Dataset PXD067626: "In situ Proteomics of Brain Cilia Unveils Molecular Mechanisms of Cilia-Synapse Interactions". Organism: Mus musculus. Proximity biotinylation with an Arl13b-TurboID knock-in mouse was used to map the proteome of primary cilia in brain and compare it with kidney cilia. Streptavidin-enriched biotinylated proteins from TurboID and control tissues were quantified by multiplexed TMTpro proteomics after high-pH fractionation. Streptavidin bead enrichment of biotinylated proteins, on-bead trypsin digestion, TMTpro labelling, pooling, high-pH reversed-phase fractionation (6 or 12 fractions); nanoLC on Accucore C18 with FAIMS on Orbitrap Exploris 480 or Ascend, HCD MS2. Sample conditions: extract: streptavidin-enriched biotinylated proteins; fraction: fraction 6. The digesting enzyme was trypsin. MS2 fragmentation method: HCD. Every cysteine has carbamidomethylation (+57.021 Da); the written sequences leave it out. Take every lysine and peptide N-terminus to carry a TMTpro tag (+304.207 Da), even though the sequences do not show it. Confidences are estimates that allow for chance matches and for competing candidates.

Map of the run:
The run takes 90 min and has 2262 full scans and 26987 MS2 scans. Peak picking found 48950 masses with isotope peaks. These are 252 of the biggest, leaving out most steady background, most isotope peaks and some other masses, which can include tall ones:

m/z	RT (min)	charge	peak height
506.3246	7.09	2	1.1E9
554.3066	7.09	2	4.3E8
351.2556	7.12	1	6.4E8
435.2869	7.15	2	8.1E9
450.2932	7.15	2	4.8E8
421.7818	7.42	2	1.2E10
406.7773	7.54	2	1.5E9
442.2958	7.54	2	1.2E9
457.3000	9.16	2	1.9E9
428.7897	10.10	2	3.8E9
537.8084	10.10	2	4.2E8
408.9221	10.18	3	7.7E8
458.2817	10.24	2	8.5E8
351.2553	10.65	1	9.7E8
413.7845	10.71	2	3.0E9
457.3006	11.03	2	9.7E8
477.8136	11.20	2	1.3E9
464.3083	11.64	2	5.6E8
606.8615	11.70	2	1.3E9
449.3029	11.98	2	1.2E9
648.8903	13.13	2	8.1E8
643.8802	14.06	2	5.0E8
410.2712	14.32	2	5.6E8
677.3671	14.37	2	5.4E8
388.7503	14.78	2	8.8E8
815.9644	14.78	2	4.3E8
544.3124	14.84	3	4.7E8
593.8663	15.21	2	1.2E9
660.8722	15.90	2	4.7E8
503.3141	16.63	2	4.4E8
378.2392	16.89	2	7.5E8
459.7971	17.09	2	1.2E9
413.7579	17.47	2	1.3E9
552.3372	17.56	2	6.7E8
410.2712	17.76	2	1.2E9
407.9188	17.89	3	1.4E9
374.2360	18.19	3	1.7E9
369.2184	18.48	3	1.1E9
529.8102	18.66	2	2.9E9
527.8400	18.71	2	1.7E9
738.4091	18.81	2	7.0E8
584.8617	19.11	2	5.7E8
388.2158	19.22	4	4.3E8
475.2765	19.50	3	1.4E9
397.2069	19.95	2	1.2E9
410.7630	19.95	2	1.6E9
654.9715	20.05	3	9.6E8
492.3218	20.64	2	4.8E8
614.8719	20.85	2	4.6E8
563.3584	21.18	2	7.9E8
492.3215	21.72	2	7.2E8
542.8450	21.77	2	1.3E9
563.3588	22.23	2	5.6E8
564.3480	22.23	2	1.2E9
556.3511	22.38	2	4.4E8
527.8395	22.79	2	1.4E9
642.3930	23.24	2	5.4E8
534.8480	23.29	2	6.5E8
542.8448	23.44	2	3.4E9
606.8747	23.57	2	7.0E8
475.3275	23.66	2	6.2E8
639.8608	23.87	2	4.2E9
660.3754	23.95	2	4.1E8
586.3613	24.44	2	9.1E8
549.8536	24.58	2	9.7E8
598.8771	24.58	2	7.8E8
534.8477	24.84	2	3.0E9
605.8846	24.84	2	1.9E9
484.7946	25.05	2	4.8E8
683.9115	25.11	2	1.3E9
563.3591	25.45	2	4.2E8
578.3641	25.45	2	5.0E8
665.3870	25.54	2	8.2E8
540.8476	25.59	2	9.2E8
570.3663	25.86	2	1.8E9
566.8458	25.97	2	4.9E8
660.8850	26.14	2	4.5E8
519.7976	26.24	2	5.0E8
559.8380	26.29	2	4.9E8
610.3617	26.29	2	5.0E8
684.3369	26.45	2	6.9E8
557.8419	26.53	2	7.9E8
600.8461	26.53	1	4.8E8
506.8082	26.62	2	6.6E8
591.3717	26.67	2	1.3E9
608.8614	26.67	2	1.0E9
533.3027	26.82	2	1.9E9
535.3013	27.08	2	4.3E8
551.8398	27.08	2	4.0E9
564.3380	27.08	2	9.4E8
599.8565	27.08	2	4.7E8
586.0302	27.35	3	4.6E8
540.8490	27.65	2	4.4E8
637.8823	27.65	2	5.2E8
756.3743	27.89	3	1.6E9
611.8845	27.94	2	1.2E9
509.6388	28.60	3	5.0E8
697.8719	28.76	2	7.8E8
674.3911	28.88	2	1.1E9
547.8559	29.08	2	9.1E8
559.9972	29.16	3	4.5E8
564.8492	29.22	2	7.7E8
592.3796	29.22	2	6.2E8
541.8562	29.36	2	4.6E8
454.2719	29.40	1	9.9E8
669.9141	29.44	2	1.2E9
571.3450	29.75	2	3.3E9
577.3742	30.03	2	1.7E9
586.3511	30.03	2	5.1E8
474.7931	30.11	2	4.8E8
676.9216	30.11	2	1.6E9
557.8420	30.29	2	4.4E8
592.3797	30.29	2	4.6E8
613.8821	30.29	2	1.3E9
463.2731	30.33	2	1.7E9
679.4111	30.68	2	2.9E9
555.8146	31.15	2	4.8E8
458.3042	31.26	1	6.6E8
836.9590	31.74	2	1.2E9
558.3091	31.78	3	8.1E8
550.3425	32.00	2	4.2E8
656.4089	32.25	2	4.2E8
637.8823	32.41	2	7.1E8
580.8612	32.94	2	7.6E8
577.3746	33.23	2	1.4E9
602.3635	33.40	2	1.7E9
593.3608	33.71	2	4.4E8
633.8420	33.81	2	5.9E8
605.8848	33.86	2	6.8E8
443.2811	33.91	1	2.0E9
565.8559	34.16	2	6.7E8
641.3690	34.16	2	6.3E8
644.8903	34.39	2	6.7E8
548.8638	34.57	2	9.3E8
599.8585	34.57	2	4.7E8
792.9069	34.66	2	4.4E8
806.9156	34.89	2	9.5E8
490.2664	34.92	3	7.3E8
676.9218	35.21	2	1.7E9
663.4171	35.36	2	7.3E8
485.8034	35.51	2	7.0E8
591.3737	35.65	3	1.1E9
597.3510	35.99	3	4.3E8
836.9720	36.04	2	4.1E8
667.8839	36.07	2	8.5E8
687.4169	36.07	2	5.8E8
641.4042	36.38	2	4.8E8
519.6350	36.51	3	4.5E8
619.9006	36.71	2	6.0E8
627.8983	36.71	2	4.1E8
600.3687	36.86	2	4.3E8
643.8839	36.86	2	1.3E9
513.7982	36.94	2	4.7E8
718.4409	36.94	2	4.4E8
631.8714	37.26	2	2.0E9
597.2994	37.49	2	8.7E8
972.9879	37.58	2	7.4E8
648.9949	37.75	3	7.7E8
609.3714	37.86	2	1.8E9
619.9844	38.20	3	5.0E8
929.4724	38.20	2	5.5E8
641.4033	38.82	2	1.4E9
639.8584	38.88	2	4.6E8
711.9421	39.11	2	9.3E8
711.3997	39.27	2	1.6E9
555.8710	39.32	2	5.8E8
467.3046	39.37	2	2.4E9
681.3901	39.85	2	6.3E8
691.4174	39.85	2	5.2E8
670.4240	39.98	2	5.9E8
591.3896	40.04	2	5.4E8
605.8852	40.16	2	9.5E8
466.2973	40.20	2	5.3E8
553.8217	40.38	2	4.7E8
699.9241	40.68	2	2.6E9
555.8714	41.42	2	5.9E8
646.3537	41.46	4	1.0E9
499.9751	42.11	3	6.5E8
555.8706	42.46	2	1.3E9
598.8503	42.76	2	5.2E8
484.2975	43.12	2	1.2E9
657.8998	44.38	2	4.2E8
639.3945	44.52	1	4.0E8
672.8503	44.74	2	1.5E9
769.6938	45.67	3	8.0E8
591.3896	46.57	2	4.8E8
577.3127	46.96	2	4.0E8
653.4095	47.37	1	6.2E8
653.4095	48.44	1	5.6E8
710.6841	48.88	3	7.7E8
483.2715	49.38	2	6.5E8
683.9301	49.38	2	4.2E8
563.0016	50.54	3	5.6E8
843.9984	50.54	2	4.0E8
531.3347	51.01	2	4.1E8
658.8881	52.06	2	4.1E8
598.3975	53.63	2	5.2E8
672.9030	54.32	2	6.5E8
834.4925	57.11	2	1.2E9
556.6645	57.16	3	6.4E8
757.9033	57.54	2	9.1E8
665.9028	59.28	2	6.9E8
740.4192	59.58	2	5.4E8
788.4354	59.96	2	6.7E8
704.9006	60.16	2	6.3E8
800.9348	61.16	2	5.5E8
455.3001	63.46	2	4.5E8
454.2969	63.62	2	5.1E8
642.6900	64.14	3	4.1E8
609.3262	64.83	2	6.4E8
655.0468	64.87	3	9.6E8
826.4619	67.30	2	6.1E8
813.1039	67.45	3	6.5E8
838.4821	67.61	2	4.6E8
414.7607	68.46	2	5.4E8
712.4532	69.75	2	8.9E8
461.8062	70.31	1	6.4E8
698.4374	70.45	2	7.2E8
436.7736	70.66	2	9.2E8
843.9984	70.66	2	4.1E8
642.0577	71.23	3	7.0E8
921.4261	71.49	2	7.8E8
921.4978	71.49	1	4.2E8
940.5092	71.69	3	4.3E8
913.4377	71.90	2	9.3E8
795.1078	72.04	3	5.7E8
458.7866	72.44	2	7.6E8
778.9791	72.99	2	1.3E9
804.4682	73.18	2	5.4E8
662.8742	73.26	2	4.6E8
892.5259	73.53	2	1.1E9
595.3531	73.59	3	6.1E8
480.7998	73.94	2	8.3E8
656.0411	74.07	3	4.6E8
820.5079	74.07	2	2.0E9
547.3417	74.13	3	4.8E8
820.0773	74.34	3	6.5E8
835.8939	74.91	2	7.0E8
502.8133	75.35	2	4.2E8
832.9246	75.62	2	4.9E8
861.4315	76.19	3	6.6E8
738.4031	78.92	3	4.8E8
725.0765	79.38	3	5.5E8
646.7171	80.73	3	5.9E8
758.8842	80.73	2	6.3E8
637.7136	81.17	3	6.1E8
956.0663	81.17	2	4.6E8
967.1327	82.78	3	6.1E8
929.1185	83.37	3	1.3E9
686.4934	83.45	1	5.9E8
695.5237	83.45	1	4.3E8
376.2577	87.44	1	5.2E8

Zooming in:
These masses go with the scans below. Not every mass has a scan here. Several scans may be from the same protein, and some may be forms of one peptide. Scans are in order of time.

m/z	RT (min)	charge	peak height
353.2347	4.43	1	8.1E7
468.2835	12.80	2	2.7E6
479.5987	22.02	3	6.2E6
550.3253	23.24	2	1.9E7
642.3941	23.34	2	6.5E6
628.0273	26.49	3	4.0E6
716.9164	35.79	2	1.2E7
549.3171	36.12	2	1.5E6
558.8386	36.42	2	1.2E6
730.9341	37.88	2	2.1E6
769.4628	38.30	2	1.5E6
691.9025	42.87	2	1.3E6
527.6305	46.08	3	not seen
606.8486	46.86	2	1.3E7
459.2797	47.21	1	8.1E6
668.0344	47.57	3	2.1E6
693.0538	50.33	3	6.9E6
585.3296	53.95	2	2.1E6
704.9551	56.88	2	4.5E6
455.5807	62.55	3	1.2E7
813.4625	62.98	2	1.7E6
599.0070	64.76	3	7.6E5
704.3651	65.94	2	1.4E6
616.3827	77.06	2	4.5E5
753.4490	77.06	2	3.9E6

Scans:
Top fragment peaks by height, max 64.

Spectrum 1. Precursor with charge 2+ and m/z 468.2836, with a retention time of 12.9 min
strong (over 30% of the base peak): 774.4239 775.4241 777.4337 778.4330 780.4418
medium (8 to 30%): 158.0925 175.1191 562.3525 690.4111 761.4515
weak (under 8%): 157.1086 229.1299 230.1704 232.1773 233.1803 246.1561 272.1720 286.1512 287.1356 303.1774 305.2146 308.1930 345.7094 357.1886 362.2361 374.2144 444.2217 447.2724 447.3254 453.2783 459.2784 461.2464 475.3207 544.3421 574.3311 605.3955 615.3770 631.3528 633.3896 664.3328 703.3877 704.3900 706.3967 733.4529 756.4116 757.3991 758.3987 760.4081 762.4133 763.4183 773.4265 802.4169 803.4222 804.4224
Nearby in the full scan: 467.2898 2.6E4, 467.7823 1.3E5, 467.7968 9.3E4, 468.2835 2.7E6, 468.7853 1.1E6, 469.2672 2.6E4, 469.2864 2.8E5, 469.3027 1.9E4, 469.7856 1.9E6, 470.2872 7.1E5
Peaks accounted for: 175.1191 = y1 +R, 246.1561 = y2 +A, 303.1774 = y3 +G, 374.2144 = y4 +A, 461.2464 = y5 +S, 574.3311 = y6 +L, 362.2361 = b1 +G, 475.3207 = b2 +L, 562.3525 = b3 +S, 633.3896 = b4 +A, 690.4111 = b5 +G, 761.4515 = b6 +A, 157.1086 = y1-H2O, 158.0925 = y1-NH3, 229.1299 = y2-NH3, 286.1512 = y3-NH3, 357.1886 = y4-NH3, 444.2217 = y5-NH3, 544.3421 = b3-H2O, 615.3770 = b4-H2O, 447.3254 = a2, 605.3955 = a4, 733.4529 = a6, 459.2784 = prec-H2O²⁺, 287.1356 = int. SAGA, 305.2146 = whole tag
Ranked matches:
* GLSAGAR - 0.99
Source protein: Mitochondrial potassium channel ATP-binding subunit (Abcb8, Q9CXJ4)

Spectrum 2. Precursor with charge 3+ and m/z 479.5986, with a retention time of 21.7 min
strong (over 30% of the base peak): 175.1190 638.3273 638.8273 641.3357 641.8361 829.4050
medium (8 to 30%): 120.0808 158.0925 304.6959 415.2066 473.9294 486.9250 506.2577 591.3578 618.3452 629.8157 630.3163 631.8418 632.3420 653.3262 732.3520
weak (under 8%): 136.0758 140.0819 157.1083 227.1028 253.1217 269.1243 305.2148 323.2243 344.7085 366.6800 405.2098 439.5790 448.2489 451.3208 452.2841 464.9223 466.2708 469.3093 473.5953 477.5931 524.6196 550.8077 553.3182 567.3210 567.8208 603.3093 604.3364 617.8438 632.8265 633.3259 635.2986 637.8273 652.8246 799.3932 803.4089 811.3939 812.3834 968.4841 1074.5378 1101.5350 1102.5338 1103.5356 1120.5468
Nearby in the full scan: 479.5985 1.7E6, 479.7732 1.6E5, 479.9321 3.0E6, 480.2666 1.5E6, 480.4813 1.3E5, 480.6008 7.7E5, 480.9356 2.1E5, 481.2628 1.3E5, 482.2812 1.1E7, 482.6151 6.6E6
Peaks accounted for: 175.1190 = y1 +R, 405.2098 = y3 +TE, 506.2577 = y4 +T, 635.2986 = y5 +E, 732.3520 = y6 +P, 366.6800 = y6²⁺, 829.4050 = y7 +P, 415.2066 = y7²⁺, 452.2841 = b1 +F, 304.6959 = b2²⁺ +R, 466.2708 = b5²⁺ +PPE, 567.3210 = b7²⁺ +TT, 631.8418 = b8²⁺ +E, 157.1083 = y1-H2O, 158.0925 = y1-NH3, 811.3939 = y7-H2O, 812.3834 = y7-NH3, 968.4841 = y8-NH3, 591.3578 = b2-NH3, 344.7085 = b3-NH3²⁺, 473.5953 = prec-H2O³⁺, 120.0808 = imm. F, 305.2148 = whole tag, 567.8208 = b7²⁺ 13C, 632.3420 = b8²⁺ 13C
Ranked matches:
* FRPPETTER - 0.99
Source protein: Importin-9 (Ipo9, Q91YE6)

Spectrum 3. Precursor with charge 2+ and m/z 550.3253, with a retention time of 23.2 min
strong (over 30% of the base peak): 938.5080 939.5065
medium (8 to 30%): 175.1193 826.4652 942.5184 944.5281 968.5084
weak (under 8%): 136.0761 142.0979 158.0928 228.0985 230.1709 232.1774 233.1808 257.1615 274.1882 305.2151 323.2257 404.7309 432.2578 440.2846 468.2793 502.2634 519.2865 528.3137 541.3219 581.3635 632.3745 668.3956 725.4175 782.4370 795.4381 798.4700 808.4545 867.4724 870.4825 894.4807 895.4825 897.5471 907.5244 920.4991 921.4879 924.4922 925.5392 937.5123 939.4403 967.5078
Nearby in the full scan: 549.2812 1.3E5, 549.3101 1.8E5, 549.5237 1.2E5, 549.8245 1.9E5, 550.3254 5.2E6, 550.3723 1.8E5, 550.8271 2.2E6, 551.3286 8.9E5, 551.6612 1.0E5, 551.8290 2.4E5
Peaks accounted for: 175.1193 = y1 +R, 274.1882 = y2 +V, 432.2578 = y4 +GT, 519.2865 = y5 +S, 632.3745 = y6 +I, 468.2793 = b1 +Y, 581.3635 = b2 +I, 668.3956 = b3 +S, 725.4175 = b4 +G, 826.4652 = b5 +T, 925.5392 = b6 +V, 158.0928 = y1-NH3, 257.1615 = y2-NH3, 502.2634 = y5-NH3, 808.4545 = b5-H2O, 907.5244 = b6-H2O, 440.2846 = a1, 798.4700 = a5, 541.3219 = prec-H2O²⁺, 136.0761 = imm. Y, 305.2151 = whole tag
Ranked matches:
* YISGTVR - 0.99
Source protein: Brefeldin A-inhibited guanine nucleotide-exchange protein 1 (Arfgef1, G3X9K3)

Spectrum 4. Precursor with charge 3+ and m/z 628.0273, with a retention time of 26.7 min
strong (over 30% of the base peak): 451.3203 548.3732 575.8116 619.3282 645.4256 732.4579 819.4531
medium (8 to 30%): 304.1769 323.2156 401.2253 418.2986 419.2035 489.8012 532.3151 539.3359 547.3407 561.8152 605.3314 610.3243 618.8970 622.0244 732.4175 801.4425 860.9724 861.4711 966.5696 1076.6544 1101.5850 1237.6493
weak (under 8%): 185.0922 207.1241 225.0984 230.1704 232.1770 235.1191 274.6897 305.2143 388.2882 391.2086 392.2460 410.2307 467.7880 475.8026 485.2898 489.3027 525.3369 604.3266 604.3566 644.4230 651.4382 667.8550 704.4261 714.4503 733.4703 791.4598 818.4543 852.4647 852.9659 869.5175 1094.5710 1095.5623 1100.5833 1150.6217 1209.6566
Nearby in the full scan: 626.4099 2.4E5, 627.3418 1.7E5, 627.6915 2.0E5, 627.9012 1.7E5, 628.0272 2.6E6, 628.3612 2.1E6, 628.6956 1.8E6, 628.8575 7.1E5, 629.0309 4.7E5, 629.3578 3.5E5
Peaks accounted for: 451.3203 = y1 +K, 548.3732 = y2 +P, 274.6897 = y2²⁺, 645.4256 = y3 +P, 323.2156 = y3²⁺, 732.4579 = y4 +S, 869.5175 = y5 +H, 966.5696 = y6 +P, 532.3151 = y7²⁺ +P, 418.2986 = b1 +L, 547.3407 = b2 +E, 604.3566 = b3 +G, 732.4175 = b4 +Q, 819.4531 = b5 +S, 1150.6217 = b8 +PPH, 575.8116 = b8²⁺, 1237.6493 = b9 +S, 619.3282 = b9²⁺, 667.8550 = b10²⁺ +P, 714.4503 = y4-H2O, 801.4425 = b5-H2O, 610.3243 = b9-H2O²⁺, 704.4261 = a4, 791.4598 = a5, 1209.6566 = a9, 622.0244 = prec-H2O³⁺, 185.0922 = int. SP, 207.1241 = int. PH-CO, 225.0984 = int. HS, 235.1191 = int. PH, 419.2035 = int. SPPH, 305.2143 = whole tag
Ranked matches:
* LEGQSPPHSPPK - 0.99
Source protein: Evolutionarily conserved signaling intermediate in Toll pathway, mitochondrial (Ecsit, Q9QZH6)

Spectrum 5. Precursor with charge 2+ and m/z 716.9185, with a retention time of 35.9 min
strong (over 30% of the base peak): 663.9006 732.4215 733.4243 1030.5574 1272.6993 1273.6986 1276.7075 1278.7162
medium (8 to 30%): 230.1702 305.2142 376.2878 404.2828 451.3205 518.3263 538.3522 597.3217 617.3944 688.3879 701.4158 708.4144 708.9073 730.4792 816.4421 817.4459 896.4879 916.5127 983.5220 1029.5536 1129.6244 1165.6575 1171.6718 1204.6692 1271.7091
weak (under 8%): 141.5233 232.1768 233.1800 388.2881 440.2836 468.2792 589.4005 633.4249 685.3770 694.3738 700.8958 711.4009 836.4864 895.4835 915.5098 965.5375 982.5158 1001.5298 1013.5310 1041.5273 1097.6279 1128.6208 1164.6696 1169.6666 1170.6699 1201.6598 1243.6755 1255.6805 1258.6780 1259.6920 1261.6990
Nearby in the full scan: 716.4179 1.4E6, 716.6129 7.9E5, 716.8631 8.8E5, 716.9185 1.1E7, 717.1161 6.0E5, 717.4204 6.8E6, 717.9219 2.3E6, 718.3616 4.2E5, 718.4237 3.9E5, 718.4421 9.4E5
Peaks accounted for: 451.3205 = y1 +K, 538.3522 = y2 +S, 701.4158 = y3 +Y, 816.4421 = y4 +D, 915.5098 = y5 +V, 1029.5536 = y6 +N, 404.2828 = b1 +V, 518.3263 = b2 +N, 617.3944 = b3 +V, 732.4215 = b4 +D, 895.4835 = b5 +Y, 982.5158 = b6 +S, 376.2878 = a1, 589.4005 = a3, 305.2142 = whole tag
Ranked matches:
* VNVDYSK - 0.99
Source protein: Solute carrier family 12 member 2 (Slc12a2, P55012) (or a close relative)

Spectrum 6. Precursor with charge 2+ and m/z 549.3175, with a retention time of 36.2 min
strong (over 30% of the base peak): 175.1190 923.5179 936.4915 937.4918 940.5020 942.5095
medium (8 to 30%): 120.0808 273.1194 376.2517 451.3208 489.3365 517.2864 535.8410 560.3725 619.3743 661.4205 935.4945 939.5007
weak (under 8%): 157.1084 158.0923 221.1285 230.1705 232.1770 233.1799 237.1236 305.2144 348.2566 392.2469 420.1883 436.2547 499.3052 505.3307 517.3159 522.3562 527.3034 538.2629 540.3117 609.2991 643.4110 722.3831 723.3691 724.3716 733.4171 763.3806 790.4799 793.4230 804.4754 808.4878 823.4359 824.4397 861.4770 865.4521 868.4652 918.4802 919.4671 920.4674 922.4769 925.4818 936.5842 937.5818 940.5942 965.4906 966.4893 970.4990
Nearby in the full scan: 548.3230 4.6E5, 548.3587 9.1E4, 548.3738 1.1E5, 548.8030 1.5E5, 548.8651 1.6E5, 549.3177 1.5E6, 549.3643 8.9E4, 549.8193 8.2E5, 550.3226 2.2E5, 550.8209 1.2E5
Peaks accounted for: 175.1190 = y1 +R, 538.2629 = y4 +TFD, 609.2991 = y5 +A, 722.3831 = y6 +L, 376.2517 = b1 +A, 489.3365 = b2 +L, 560.3725 = b3 +A, 661.4205 = b4 +T, 808.4878 = b5 +F, 923.5179 = b6 +D, 157.1084 = y1-H2O, 158.0923 = y1-NH3, 273.1194 = y2-NH3, 420.1883 = y3-NH3, 643.4110 = b4-H2O, 790.4799 = b5-H2O, 348.2566 = a1, 540.3117 = prec-H2O²⁺, 120.0808 = imm. F, 305.2144 = whole tag
Ranked matches:
* ALATFDR - 0.99
Source protein: COP9 signalosome complex subunit 1 (Gps1, Q99LD4)

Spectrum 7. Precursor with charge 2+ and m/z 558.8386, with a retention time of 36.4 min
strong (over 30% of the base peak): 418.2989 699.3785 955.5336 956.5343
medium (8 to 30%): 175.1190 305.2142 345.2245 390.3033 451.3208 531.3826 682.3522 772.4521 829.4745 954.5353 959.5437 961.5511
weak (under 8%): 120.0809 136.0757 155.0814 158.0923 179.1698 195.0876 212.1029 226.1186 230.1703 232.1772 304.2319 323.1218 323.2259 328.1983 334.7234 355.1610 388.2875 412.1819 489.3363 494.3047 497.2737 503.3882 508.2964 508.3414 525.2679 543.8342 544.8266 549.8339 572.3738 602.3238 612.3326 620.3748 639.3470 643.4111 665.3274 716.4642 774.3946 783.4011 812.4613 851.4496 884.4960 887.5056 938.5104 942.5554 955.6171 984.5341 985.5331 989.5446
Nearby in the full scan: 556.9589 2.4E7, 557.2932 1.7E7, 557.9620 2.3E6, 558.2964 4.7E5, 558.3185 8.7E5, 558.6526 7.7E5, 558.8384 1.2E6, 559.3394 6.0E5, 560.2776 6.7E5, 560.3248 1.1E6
Peaks accounted for: 175.1190 = y1 +R, 345.2245 = y3 +GL, 602.3238 = y6 +GAE, 699.3785 = y7 +P, 418.2989 = b1 +I, 572.3738 = b3 +PG, 643.4111 = b4 +A, 772.4521 = b5 +E, 829.4745 = b6 +G, 942.5554 = b7 +L, 158.0923 = y1-NH3, 328.1983 = y3-NH3, 682.3522 = y7-NH3, 390.3033 = a1, 549.8339 = prec-H2O²⁺, 226.1186 = int. PGA, 355.1610 = int. PGAE, 412.1819 = int. PGAEG, 525.2679 = int. PGAEGL, 305.2142 = whole tag
Ranked matches:
* IPGAEGLR - 0.99
Source protein: E3 ubiquitin-protein ligase HERC2 (Herc2, Q4U2R1)

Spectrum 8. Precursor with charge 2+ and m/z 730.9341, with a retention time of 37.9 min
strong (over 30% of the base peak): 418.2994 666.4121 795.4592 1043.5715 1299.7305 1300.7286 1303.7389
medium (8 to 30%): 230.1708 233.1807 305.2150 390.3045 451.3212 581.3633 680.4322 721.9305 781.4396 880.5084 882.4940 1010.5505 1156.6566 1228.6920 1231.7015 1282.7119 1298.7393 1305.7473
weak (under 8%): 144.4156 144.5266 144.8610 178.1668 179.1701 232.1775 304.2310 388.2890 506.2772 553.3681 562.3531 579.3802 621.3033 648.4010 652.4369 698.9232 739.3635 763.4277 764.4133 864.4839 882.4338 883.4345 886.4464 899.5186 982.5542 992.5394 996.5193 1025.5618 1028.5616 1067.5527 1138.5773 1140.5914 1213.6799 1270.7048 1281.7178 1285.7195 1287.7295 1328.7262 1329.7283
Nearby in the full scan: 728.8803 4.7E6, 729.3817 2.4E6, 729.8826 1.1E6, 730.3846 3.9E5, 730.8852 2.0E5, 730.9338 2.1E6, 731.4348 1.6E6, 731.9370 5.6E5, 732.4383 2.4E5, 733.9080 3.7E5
Peaks accounted for: 451.3212 = y1 +K, 579.3802 = y2 +Q, 666.4121 = y3 +S, 781.4396 = y4 +D, 880.5084 = y5 +V, 1043.5715 = y6 +Y, 418.2994 = b1 +I, 581.3633 = b2 +Y, 680.4322 = b3 +V, 795.4592 = b4 +D, 882.4940 = b5 +S, 1010.5505 = b6 +Q, 562.3531 = y2-NH3, 648.4010 = y3-H2O, 763.4277 = y4-H2O, 764.4133 = y4-NH3, 1025.5618 = y6-H2O, 864.4839 = b5-H2O, 992.5394 = b6-H2O, 390.3045 = a1, 553.3681 = a2, 652.4369 = a3, 982.5542 = a6, 721.9305 = prec-H2O²⁺, 305.2150 = whole tag
Ranked matches:
* IYVDSQK - 0.99
Source protein: Asparagine--tRNA ligase, cytoplasmic (Nars1, Q8BP47)

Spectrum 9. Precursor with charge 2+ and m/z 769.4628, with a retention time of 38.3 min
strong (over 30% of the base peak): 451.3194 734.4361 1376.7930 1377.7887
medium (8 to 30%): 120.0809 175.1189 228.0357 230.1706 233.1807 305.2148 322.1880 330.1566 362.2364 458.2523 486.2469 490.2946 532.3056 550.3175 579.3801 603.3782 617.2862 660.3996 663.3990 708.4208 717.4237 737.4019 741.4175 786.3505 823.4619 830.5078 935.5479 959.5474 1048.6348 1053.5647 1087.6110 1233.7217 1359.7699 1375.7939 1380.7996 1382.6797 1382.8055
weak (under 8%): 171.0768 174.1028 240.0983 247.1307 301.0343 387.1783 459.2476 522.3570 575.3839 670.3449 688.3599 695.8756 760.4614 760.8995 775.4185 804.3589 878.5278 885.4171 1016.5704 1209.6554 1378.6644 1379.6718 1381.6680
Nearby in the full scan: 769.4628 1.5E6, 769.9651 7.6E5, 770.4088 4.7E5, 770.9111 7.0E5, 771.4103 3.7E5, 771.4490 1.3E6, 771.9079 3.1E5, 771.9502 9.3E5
Peaks accounted for: 451.3194 = y1 +K, 522.3570 = y2 +A, 579.3801 = y3 +G, 708.4208 = y4 +E, 878.5278 = y6 +GI, 935.5479 = y7 +G, 1048.6348 = y8 +L, 362.2364 = b1 +G, 490.2946 = b2 +Q, 603.3782 = b3 +L, 660.3996 = b4 +G, 717.4237 = b5 +G, 830.5078 = b6 +I, 959.5474 = b7 +E, 1016.5704 = b8 +G, 1087.6110 = b9 +A, 575.3839 = a3, 760.4614 = prec-H2O²⁺, 305.2148 = whole tag
Ranked matches:
* GQLGGIEGAK - 0.99
Source protein: E3 ubiquitin-protein ligase HERC2 (Herc2, Q4U2R1)

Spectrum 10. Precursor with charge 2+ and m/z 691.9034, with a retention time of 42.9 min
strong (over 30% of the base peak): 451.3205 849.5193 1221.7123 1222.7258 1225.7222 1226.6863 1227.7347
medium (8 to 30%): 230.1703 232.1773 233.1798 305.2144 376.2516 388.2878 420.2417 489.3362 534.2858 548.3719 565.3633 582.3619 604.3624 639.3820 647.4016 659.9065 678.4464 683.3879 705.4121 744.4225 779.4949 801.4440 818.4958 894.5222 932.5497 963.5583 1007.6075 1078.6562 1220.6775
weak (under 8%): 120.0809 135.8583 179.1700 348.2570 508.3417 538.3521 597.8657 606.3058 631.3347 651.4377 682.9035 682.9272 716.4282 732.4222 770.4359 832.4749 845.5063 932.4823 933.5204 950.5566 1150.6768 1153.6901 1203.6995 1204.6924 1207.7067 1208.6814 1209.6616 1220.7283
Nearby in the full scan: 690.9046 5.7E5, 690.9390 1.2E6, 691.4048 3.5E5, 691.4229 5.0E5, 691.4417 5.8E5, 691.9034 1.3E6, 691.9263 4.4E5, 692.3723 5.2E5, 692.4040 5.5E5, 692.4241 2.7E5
Peaks accounted for: 451.3205 = y1 +K, 582.3619 = y2 +M, 639.3820 = y3 +G, 849.5193 = y5 +PL, 963.5583 = y6 +N, 420.2417 = b1 +D, 534.2858 = b2 +N, 631.3347 = b3 +P, 744.4225 = b4 +L, 801.4440 = b5 +G, 932.4823 = b6 +M, 716.4282 = a4, 682.9035 = prec-H2O²⁺, 683.3879 = prec-NH3²⁺, 305.2144 = whole tag
Ranked matches:
* DNPLGMK - 0.99
Source protein: Ubiquitin carboxyl-terminal hydrolase 4 (Usp4, P35123)

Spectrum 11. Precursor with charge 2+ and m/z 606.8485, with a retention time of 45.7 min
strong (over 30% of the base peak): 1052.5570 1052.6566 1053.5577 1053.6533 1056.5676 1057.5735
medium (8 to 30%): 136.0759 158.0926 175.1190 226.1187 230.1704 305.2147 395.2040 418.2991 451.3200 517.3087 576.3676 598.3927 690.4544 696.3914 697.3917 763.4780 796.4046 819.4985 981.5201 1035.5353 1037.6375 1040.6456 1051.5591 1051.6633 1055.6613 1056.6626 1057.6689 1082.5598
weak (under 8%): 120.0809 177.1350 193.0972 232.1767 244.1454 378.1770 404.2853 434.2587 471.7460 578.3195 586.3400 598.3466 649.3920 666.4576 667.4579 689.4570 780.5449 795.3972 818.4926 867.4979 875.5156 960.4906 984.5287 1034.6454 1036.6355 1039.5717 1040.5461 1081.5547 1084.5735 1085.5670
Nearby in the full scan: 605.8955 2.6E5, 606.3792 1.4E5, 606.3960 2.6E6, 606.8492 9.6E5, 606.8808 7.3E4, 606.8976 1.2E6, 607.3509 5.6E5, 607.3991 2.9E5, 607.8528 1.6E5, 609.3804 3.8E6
Peaks accounted for: 175.1190 = y1 +R, 395.2040 = y3 +GY, 795.3972 = y7, 418.2991 = b1 +I, 576.3676 = b3 +SA, 689.4570 = b4 +L, 818.4926 = b5 +E, 875.5156 = b6 +G, 158.0926 = y1-NH3, 378.1770 = y3-NH3, 136.0759 = imm. Y, 305.2147 = whole tag
Ranked matches:
* ISALEGYR - 0.80
Source protein: Asparagine--tRNA ligase, cytoplasmic (Nars1, Q8BP47), if the peptide is right

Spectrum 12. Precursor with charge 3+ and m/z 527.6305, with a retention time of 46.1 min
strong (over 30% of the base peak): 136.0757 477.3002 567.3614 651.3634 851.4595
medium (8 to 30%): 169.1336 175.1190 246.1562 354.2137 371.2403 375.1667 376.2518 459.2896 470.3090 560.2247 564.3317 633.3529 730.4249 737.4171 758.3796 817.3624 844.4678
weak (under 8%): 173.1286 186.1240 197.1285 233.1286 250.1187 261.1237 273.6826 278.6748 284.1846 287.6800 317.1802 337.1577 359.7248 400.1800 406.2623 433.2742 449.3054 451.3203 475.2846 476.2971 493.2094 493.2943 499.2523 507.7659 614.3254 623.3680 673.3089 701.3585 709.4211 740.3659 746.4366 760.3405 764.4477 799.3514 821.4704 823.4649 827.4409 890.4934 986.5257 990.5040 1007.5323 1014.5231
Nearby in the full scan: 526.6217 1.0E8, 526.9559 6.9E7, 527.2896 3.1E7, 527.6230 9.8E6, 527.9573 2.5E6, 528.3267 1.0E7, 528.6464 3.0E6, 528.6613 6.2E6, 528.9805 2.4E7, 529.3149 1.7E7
Peaks accounted for: 175.1190 = y1 +R, 371.2403 = y3 +PV, 186.1240 = y3²⁺, 470.3090 = y4 +V, 567.3614 = y5 +P, 284.1846 = y5²⁺, 730.4249 = y6 +Y, 844.4678 = y7 +N, 1007.5323 = y8 +Y, 376.2518 = b1 +A, 477.3002 = b2 +T, 737.4171 = b4 +PY, 851.4595 = b5 +N, 1014.5231 = b6 +Y, 354.2137 = y3-NH3, 827.4409 = y7-NH3, 990.5040 = y8-NH3, 459.2896 = b2-H2O, 449.3054 = a2, 709.4211 = a4, 823.4649 = a5, 986.5257 = a6, 169.1336 = int. PV-CO, 197.1285 = int. PV, 233.1286 = int. PY-CO, 261.1237 = int. PY, 375.1667 = int. PYN, 136.0757 = imm. Y
Ranked matches:
* ATPYNYPVPVR - 0.99
Source protein: NADH dehydrogenase [ubiquinone] 1 alpha subcomplex subunit 3 (Ndufa3, Q9CQ91)

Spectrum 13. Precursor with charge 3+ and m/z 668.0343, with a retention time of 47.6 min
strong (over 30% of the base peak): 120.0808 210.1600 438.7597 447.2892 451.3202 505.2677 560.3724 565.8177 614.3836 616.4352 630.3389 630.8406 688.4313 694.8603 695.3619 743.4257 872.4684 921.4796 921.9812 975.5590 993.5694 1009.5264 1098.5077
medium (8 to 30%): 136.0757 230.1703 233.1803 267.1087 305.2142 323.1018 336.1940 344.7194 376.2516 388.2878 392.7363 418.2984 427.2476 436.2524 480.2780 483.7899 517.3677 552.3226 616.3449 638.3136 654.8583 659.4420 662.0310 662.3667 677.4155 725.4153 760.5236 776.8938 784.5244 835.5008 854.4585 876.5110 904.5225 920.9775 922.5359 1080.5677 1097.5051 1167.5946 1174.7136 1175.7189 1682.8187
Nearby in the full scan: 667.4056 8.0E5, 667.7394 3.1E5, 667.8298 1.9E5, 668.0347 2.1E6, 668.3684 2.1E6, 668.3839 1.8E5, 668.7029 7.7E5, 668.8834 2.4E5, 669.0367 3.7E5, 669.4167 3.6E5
Peaks accounted for: 451.3202 = y1 +K, 614.3836 = y2 +Y, 743.4257 = y3 +E, 872.4684 = y4 +E, 1009.5264 = y5 +H, 505.2677 = y5²⁺, 1080.5677 = y6 +A, 1167.5946 = y7 +S, 376.2516 = b1 +A, 447.2892 = b2 +A, 560.3724 = b3 +I, 688.4313 = b4 +Q, 835.5008 = b5 +F, 922.5359 = b6 +S, 993.5694 = b7 +A, 565.8177 = b8²⁺ +H, 630.3389 = b9²⁺ +E, 694.8603 = b10²⁺ +E, 725.4153 = y3-H2O, 854.4585 = y4-H2O, 904.5225 = b6-H2O, 975.5590 = b7-H2O, 662.0310 = prec-H2O³⁺, 267.1087 = int. HE, 120.0808 = imm. F, 136.0757 = imm. Y, 305.2142 = whole tag, 630.8406 = b9²⁺ 13C, 662.3667 = prec-H2O³⁺ 13C, 695.3619 = b10²⁺ 13C
Ranked matches:
* AAIQFSAHEEYK - 0.99
Source protein: Mitochondrial coenzyme A transporter SLC25A42 (Slc25a42, Q8R0Y8)

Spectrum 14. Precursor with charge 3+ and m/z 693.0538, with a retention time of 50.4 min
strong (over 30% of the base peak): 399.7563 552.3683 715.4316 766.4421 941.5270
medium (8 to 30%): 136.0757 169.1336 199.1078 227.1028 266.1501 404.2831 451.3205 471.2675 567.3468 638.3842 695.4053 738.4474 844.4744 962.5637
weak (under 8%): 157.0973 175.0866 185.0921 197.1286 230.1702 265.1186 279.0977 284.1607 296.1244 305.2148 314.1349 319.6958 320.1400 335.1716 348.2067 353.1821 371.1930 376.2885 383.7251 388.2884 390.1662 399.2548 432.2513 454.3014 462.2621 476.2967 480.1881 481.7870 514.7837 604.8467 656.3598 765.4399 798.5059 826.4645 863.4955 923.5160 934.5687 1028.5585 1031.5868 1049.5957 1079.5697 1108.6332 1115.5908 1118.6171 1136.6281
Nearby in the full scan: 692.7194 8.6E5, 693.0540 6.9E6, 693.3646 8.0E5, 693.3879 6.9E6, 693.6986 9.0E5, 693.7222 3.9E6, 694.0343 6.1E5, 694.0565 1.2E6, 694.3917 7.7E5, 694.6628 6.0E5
Peaks accounted for: 451.3205 = y1 +K, 552.3683 = y2 +T, 715.4316 = y3 +Y, 844.4744 = y4 +E, 941.5270 = y5 +P, 471.2675 = y5²⁺, 1028.5585 = y6 +S, 514.7837 = y6²⁺, 1115.5908 = y7 +S, 656.3598 = y9²⁺ +PV, 404.2831 = b1 +V, 567.3468 = b2 +Y, 638.3842 = b3 +A, 695.4053 = b4 +G, 766.4421 = b5 +A, 863.4955 = b6 +P, 962.5637 = b7 +V, 1049.5957 = b8 +S, 1136.6281 = b9 +S, 826.4645 = y4-H2O, 923.5160 = y5-H2O, 462.2621 = y5-H2O²⁺, 1031.5868 = b8-H2O, 1118.6171 = b9-H2O, 376.2885 = a1, 738.4474 = a5, 934.5687 = a7, 1108.6332 = a9, 157.0973 = int. SP-CO, 169.1336 = int. PV-CO, 185.0921 = int. SP, 197.1286 = int. PV, 199.1078 = int. PE-CO, 227.1028 = int. PE, 265.1186 = int. YT, 266.1501 = int. PVS-H2O, 284.1607 = int. PVS, 296.1244 = int. SPE-H2O, 314.1349 = int. SPE, 371.1930 = int. PVSS, 390.1662 = int. PEY, 136.0757 = imm. Y, 305.2148 = whole tag
Ranked matches:
* VYAGAPVSSPEYTK - 0.99
Source protein: Ubiquitin-conjugating enzyme E2 K (Ube2k, P61087)

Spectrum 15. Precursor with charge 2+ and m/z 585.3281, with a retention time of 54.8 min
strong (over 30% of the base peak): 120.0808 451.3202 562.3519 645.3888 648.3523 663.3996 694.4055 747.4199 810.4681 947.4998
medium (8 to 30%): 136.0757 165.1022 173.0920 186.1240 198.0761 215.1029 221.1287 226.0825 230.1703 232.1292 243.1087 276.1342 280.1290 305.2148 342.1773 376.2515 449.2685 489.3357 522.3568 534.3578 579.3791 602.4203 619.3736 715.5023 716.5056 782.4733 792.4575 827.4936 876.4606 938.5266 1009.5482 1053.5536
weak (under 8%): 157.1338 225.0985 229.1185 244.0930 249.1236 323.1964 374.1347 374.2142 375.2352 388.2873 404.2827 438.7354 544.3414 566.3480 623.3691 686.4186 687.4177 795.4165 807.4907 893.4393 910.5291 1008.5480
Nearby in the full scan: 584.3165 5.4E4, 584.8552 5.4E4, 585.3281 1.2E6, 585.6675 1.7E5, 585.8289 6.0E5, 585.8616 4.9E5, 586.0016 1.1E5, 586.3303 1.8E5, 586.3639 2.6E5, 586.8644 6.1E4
Peaks accounted for: 232.1292 = y2 +NV, 449.2685 = b2 +GS, 562.3519 = b3 +I, 663.3996 = b4 +T, 810.4681 = b5 +F, 938.5266 = b6 +Q, 215.1029 = y2-NH3, 342.1773 = y3-H2O, 544.3414 = b3-H2O, 645.3888 = b4-H2O, 792.4575 = b5-H2O, 534.3578 = a3, 782.4733 = a5, 910.5291 = a6, 221.1287 = int. TF-CO, 243.1087 = int. QN, 249.1236 = int. TF, 276.1342 = int. FQ, 120.0808 = imm. F, 305.2148 = whole tag
Ranked matches:
* GSITFQNV - 0.98
Source protein: Mitochondrial potassium channel ATP-binding subunit (Abcb8, Q9CXJ4)

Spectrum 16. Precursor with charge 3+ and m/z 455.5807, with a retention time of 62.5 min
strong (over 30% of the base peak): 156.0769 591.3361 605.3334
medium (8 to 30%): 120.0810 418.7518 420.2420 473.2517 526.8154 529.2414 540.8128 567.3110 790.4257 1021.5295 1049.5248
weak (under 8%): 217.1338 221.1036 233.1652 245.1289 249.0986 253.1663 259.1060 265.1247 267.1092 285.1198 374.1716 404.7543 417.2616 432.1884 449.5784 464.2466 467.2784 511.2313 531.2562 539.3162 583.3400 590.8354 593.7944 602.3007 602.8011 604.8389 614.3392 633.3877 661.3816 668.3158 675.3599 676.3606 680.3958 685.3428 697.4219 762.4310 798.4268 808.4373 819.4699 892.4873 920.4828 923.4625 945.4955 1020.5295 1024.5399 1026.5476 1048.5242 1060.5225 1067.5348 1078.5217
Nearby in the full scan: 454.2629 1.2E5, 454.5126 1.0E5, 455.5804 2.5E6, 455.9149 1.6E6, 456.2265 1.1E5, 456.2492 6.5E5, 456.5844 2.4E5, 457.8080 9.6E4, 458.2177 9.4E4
Peaks accounted for: 156.0769 = y1 +H, 285.1198 = y2 +E, 432.1884 = y3 +F, 529.2414 = y4 +P, 265.1247 = y4²⁺, 685.3428 = y5 +R, 798.4268 = y6 +L, 945.4955 = y7 +F, 473.2517 = y7²⁺, 420.2420 = b1 +D, 567.3110 = b2 +F, 680.3958 = b3 +L, 418.7518 = b4²⁺ +R, 467.2784 = b5²⁺ +P, 540.8128 = b6²⁺ +F, 605.3334 = b7²⁺ +E, 267.1092 = y2-H2O, 511.2313 = y4-H2O, 668.3158 = y5-NH3, 464.2466 = y7-H2O²⁺, 819.4699 = b4-NH3, 539.3162 = a2, 449.5784 = prec-H2O³⁺, 217.1338 = int. PF-CO, 245.1289 = int. PF, 374.1716 = int. PFE, 417.2616 = int. FLR, 120.0810 = imm. F
Ranked matches:
* DFLRPFEH - 0.99
Source protein: Brefeldin A-inhibited guanine nucleotide-exchange protein 1 (Arfgef1, G3X9K3) (or a close relative)

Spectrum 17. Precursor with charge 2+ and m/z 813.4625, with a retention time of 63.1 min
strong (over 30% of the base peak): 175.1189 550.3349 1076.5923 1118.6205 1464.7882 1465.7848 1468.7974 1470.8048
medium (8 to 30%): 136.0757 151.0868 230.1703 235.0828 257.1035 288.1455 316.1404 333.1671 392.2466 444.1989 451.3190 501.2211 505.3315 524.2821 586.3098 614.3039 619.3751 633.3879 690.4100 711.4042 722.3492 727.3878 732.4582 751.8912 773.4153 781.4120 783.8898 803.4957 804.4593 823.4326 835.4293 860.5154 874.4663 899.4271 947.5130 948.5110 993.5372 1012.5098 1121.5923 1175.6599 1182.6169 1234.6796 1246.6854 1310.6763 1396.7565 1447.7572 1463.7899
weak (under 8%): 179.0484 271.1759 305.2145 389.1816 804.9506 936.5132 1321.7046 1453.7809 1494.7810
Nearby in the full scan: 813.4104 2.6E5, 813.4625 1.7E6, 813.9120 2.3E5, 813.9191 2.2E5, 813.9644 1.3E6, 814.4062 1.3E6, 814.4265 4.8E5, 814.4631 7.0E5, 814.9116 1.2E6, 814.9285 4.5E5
Peaks accounted for: 175.1189 = y1 +R, 550.3349 = y4 +VYL, 823.4326 = y7 +GTD, 936.5132 = y8 +I, 993.5372 = y9 +G, 1121.5923 = y10 +Q, 1234.6796 = y11 +L, 392.2466 = b1 +S, 505.3315 = b2 +L, 633.3879 = b3 +Q, 690.4100 = b4 +G, 803.4957 = b5 +I, 860.5154 = b6 +G, 1076.5923 = b8 +TD, 1175.6599 = b9 +V, 271.1759 = y2-NH3, 1321.7046 = b10-NH3, 804.4593 = prec-H2O²⁺, 804.9506 = prec-NH3²⁺, 136.0757 = imm. Y, 305.2145 = whole tag
Ranked matches:
* SLQGIGTDVYLR - 0.99
Source protein: Branched-chain alpha-ketoacid dehydrogenase kinase (Bckdk, O55028)

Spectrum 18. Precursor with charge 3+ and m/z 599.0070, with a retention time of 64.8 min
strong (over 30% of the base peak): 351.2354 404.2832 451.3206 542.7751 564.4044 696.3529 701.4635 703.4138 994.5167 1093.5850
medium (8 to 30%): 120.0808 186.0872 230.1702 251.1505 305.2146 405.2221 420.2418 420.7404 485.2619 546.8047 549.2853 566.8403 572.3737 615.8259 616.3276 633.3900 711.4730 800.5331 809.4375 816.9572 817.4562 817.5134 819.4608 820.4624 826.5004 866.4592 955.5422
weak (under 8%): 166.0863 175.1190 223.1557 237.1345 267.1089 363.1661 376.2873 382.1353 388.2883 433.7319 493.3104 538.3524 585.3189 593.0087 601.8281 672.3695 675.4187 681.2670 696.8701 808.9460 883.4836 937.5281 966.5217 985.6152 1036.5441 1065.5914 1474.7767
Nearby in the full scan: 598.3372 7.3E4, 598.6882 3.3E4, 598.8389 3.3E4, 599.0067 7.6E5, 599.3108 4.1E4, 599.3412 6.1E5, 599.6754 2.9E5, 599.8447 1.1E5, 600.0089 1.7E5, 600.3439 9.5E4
Peaks accounted for: 451.3206 = y1 +K, 711.4730 = y3 +LF, 826.5004 = y4 +D, 955.5422 = y5 +E, 546.8047 = y6²⁺ +H, 404.2832 = b1 +V, 572.3737 = b3 +PA, 703.4138 = b4 +M, 420.7404 = b5²⁺ +H, 485.2619 = b6²⁺ +E, 542.7751 = b7²⁺ +D, 937.5281 = y5-H2O, 376.2873 = a1, 675.4187 = a4, 593.0087 = prec-H2O³⁺, 382.1353 = int. HED, 681.2670 = int. PAMHED, 120.0808 = imm. F, 305.2146 = whole tag
Ranked matches:
* VPAMHEDLFK - 0.95
Source protein: Evolutionarily conserved signaling intermediate in Toll pathway, mitochondrial (Ecsit, Q9QZH6)

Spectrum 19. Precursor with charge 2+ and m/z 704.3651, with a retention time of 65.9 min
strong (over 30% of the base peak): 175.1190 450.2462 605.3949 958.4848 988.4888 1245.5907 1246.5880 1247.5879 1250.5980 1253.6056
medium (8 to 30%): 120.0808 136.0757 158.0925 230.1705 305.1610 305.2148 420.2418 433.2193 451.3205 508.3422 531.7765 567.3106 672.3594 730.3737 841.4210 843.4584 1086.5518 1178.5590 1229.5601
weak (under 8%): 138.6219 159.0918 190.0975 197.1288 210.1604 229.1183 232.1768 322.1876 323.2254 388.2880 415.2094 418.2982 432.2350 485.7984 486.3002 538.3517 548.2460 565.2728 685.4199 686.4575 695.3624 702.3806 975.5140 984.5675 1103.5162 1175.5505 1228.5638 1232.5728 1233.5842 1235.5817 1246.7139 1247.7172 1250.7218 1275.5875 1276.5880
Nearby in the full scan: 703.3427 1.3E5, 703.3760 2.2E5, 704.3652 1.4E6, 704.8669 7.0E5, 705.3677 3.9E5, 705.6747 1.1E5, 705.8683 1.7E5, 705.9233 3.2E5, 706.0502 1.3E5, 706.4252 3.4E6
Peaks accounted for: 175.1190 = y1 +R, 322.1876 = y2 +F, 450.2462 = y3 +Q, 565.2728 = y4 +D, 841.4210 = y6 +YL, 988.4888 = y7 +F, 420.2418 = b1 +D, 567.3106 = b2 +F, 730.3737 = b3 +Y, 843.4584 = b4 +L, 958.4848 = b5 +D, 1086.5518 = b6 +Q, 158.0925 = y1-NH3, 305.1610 = y2-NH3, 432.2350 = y3-H2O, 433.2193 = y3-NH3, 548.2460 = y4-NH3, 702.3806 = a3, 695.3624 = prec-H2O²⁺, 229.1183 = int. LD, 120.0808 = imm. F, 136.0757 = imm. Y, 305.2148 = whole tag
Ranked matches:
* DFYLDQFR - 0.99
Source protein: Glutamate receptor ionotropic, NMDA 2B (Grin2b, Q01097)

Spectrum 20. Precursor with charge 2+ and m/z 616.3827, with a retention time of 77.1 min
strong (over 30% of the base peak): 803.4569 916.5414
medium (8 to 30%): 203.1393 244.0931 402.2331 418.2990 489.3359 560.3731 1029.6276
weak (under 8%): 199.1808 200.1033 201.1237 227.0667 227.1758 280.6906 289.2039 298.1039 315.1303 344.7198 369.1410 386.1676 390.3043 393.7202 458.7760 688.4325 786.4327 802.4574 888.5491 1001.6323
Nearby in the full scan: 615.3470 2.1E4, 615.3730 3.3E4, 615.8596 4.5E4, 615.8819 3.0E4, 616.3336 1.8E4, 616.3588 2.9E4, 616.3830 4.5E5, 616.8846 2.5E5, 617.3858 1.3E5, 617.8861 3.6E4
Peaks accounted for: 203.1393 = y2 +LA, 418.2990 = b1 +I, 489.3359 = b2 +A, 560.3731 = b3 +A, 688.4325 = b4 +Q, 803.4569 = b5 +D, 916.5414 = b6 +L, 1029.6276 = b7 +L, 786.4327 = b5-NH3, 390.3043 = a1, 888.5491 = a6, 1001.6323 = a7, 199.1808 = int. LL-CO, 200.1033 = int. AQ, 227.1758 = int. LL, 244.0931 = int. QD, 315.1303 = int. AQD, 386.1676 = int. AAQD
Ranked matches:
* IAAQDLLLA - 0.99
Source protein: Importin-9 (Ipo9, Q91YE6)

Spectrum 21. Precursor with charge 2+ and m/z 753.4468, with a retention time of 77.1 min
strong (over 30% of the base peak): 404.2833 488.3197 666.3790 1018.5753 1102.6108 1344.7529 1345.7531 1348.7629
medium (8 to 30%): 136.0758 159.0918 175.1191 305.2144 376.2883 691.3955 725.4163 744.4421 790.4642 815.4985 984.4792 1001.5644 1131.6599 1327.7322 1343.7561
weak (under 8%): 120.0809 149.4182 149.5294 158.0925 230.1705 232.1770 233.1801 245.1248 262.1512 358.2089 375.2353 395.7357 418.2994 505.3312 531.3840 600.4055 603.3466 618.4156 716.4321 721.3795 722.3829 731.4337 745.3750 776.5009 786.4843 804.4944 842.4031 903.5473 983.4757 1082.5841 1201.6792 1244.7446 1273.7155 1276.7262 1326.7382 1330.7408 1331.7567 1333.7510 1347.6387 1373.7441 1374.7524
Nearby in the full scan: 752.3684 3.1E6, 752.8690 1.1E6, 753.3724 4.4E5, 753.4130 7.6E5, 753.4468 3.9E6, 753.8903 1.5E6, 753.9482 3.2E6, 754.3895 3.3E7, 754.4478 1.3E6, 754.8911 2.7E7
Peaks accounted for: 175.1191 = y1 +R, 262.1512 = y2 +S, 375.2353 = y3 +L, 488.3197 = y4 +I, 603.3466 = y5 +D, 716.4321 = y6 +L, 815.4985 = y7 +V, 1001.5644 = y9 +GE, 1102.6108 = y10 +T, 404.2833 = b1 +V, 505.3312 = b2 +T, 691.3955 = b4 +GE, 790.4642 = b5 +V, 903.5473 = b6 +L, 1018.5753 = b7 +D, 1131.6599 = b8 +I, 1244.7446 = b9 +L, 158.0925 = y1-NH3, 245.1248 = y2-NH3, 358.2089 = y3-NH3, 376.2883 = a1, 744.4421 = prec-H2O²⁺, 305.2144 = whole tag
Ranked matches:
* VTGEVLDILSR - 0.99
Source protein: Flotillin-1 (Flot1, O08917)

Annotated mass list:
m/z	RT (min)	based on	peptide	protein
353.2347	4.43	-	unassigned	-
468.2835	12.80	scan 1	GLSAGAR	Abcb8
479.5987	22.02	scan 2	FRPPETTER	Ipo9
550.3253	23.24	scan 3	YISGTVR	Arfgef1
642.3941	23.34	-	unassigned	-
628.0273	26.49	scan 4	LEGQSPPHSPPK	Ecsit
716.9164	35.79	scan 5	VNVDYSK	Slc12a2 (or a close relative)
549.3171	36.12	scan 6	ALATFDR	Gps1
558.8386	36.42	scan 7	IPGAEGLR	Herc2
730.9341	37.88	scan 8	IYVDSQK	Nars1
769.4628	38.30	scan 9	GQLGGIEGAK	Herc2
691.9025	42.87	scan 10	DNPLGMK	Usp4
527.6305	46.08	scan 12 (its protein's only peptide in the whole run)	ATPYNYPVPVR	Ndufa3 (rests on one peptide)
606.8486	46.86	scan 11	ISALEGYR (uncertain)	Nars1, if the peptide is right
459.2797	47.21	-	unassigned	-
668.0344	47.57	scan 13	AAIQFSAHEEYK	Slc25a42
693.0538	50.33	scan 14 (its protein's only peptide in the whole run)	VYAGAPVSSPEYTK	Ube2k (rests on one peptide)
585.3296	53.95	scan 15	GSITFQNV	Abcb8
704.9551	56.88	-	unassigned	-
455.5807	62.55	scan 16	DFLRPFEH	Arfgef1 (or a close relative)
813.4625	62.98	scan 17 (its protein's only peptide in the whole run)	SLQGIGTDVYLR	Bckdk (rests on one peptide)
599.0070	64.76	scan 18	VPAMHEDLFK	Ecsit
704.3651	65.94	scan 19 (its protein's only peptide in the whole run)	DFYLDQFR	Grin2b (rests on one peptide)
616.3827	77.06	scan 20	IAAQDLLLA	Ipo9
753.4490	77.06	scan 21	VTGEVLDILSR	Flot1

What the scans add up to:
- Scans 1 and 15: 2 peptides of Mitochondrial potassium channel ATP-binding subunit (Abcb8, Q9CXJ4). These scans cover residues 420-426 and 452-459 of its 717 residues.
- Scans 2 and 20: 2 peptides of Importin-9 (Ipo9, Q91YE6). These scans cover residues 96-104 and 400-408 of its 1041 residues.
- Scans 3 and 16: 2 peptides of Brefeldin A-inhibited guanine nucleotide-exchange protein 1 (Arfgef1, G3X9K3). These scans cover residues 1065-1071 and 1232-1239 of its 1846 residues. 1 of the peptides could also come from a close relative.
- Scans 4 and 18: 2 peptides of Evolutionarily conserved signaling intermediate in Toll pathway, mitochondrial (Ecsit, Q9QZH6). These scans cover residues 68-77 and 406-417 of its 435 residues.
- Scans 7 and 9: 2 peptides of E3 ubiquitin-protein ligase HERC2 (Herc2, Q4U2R1). These scans cover residues 3634-3641 and 3965-3974 of its 4836 residues.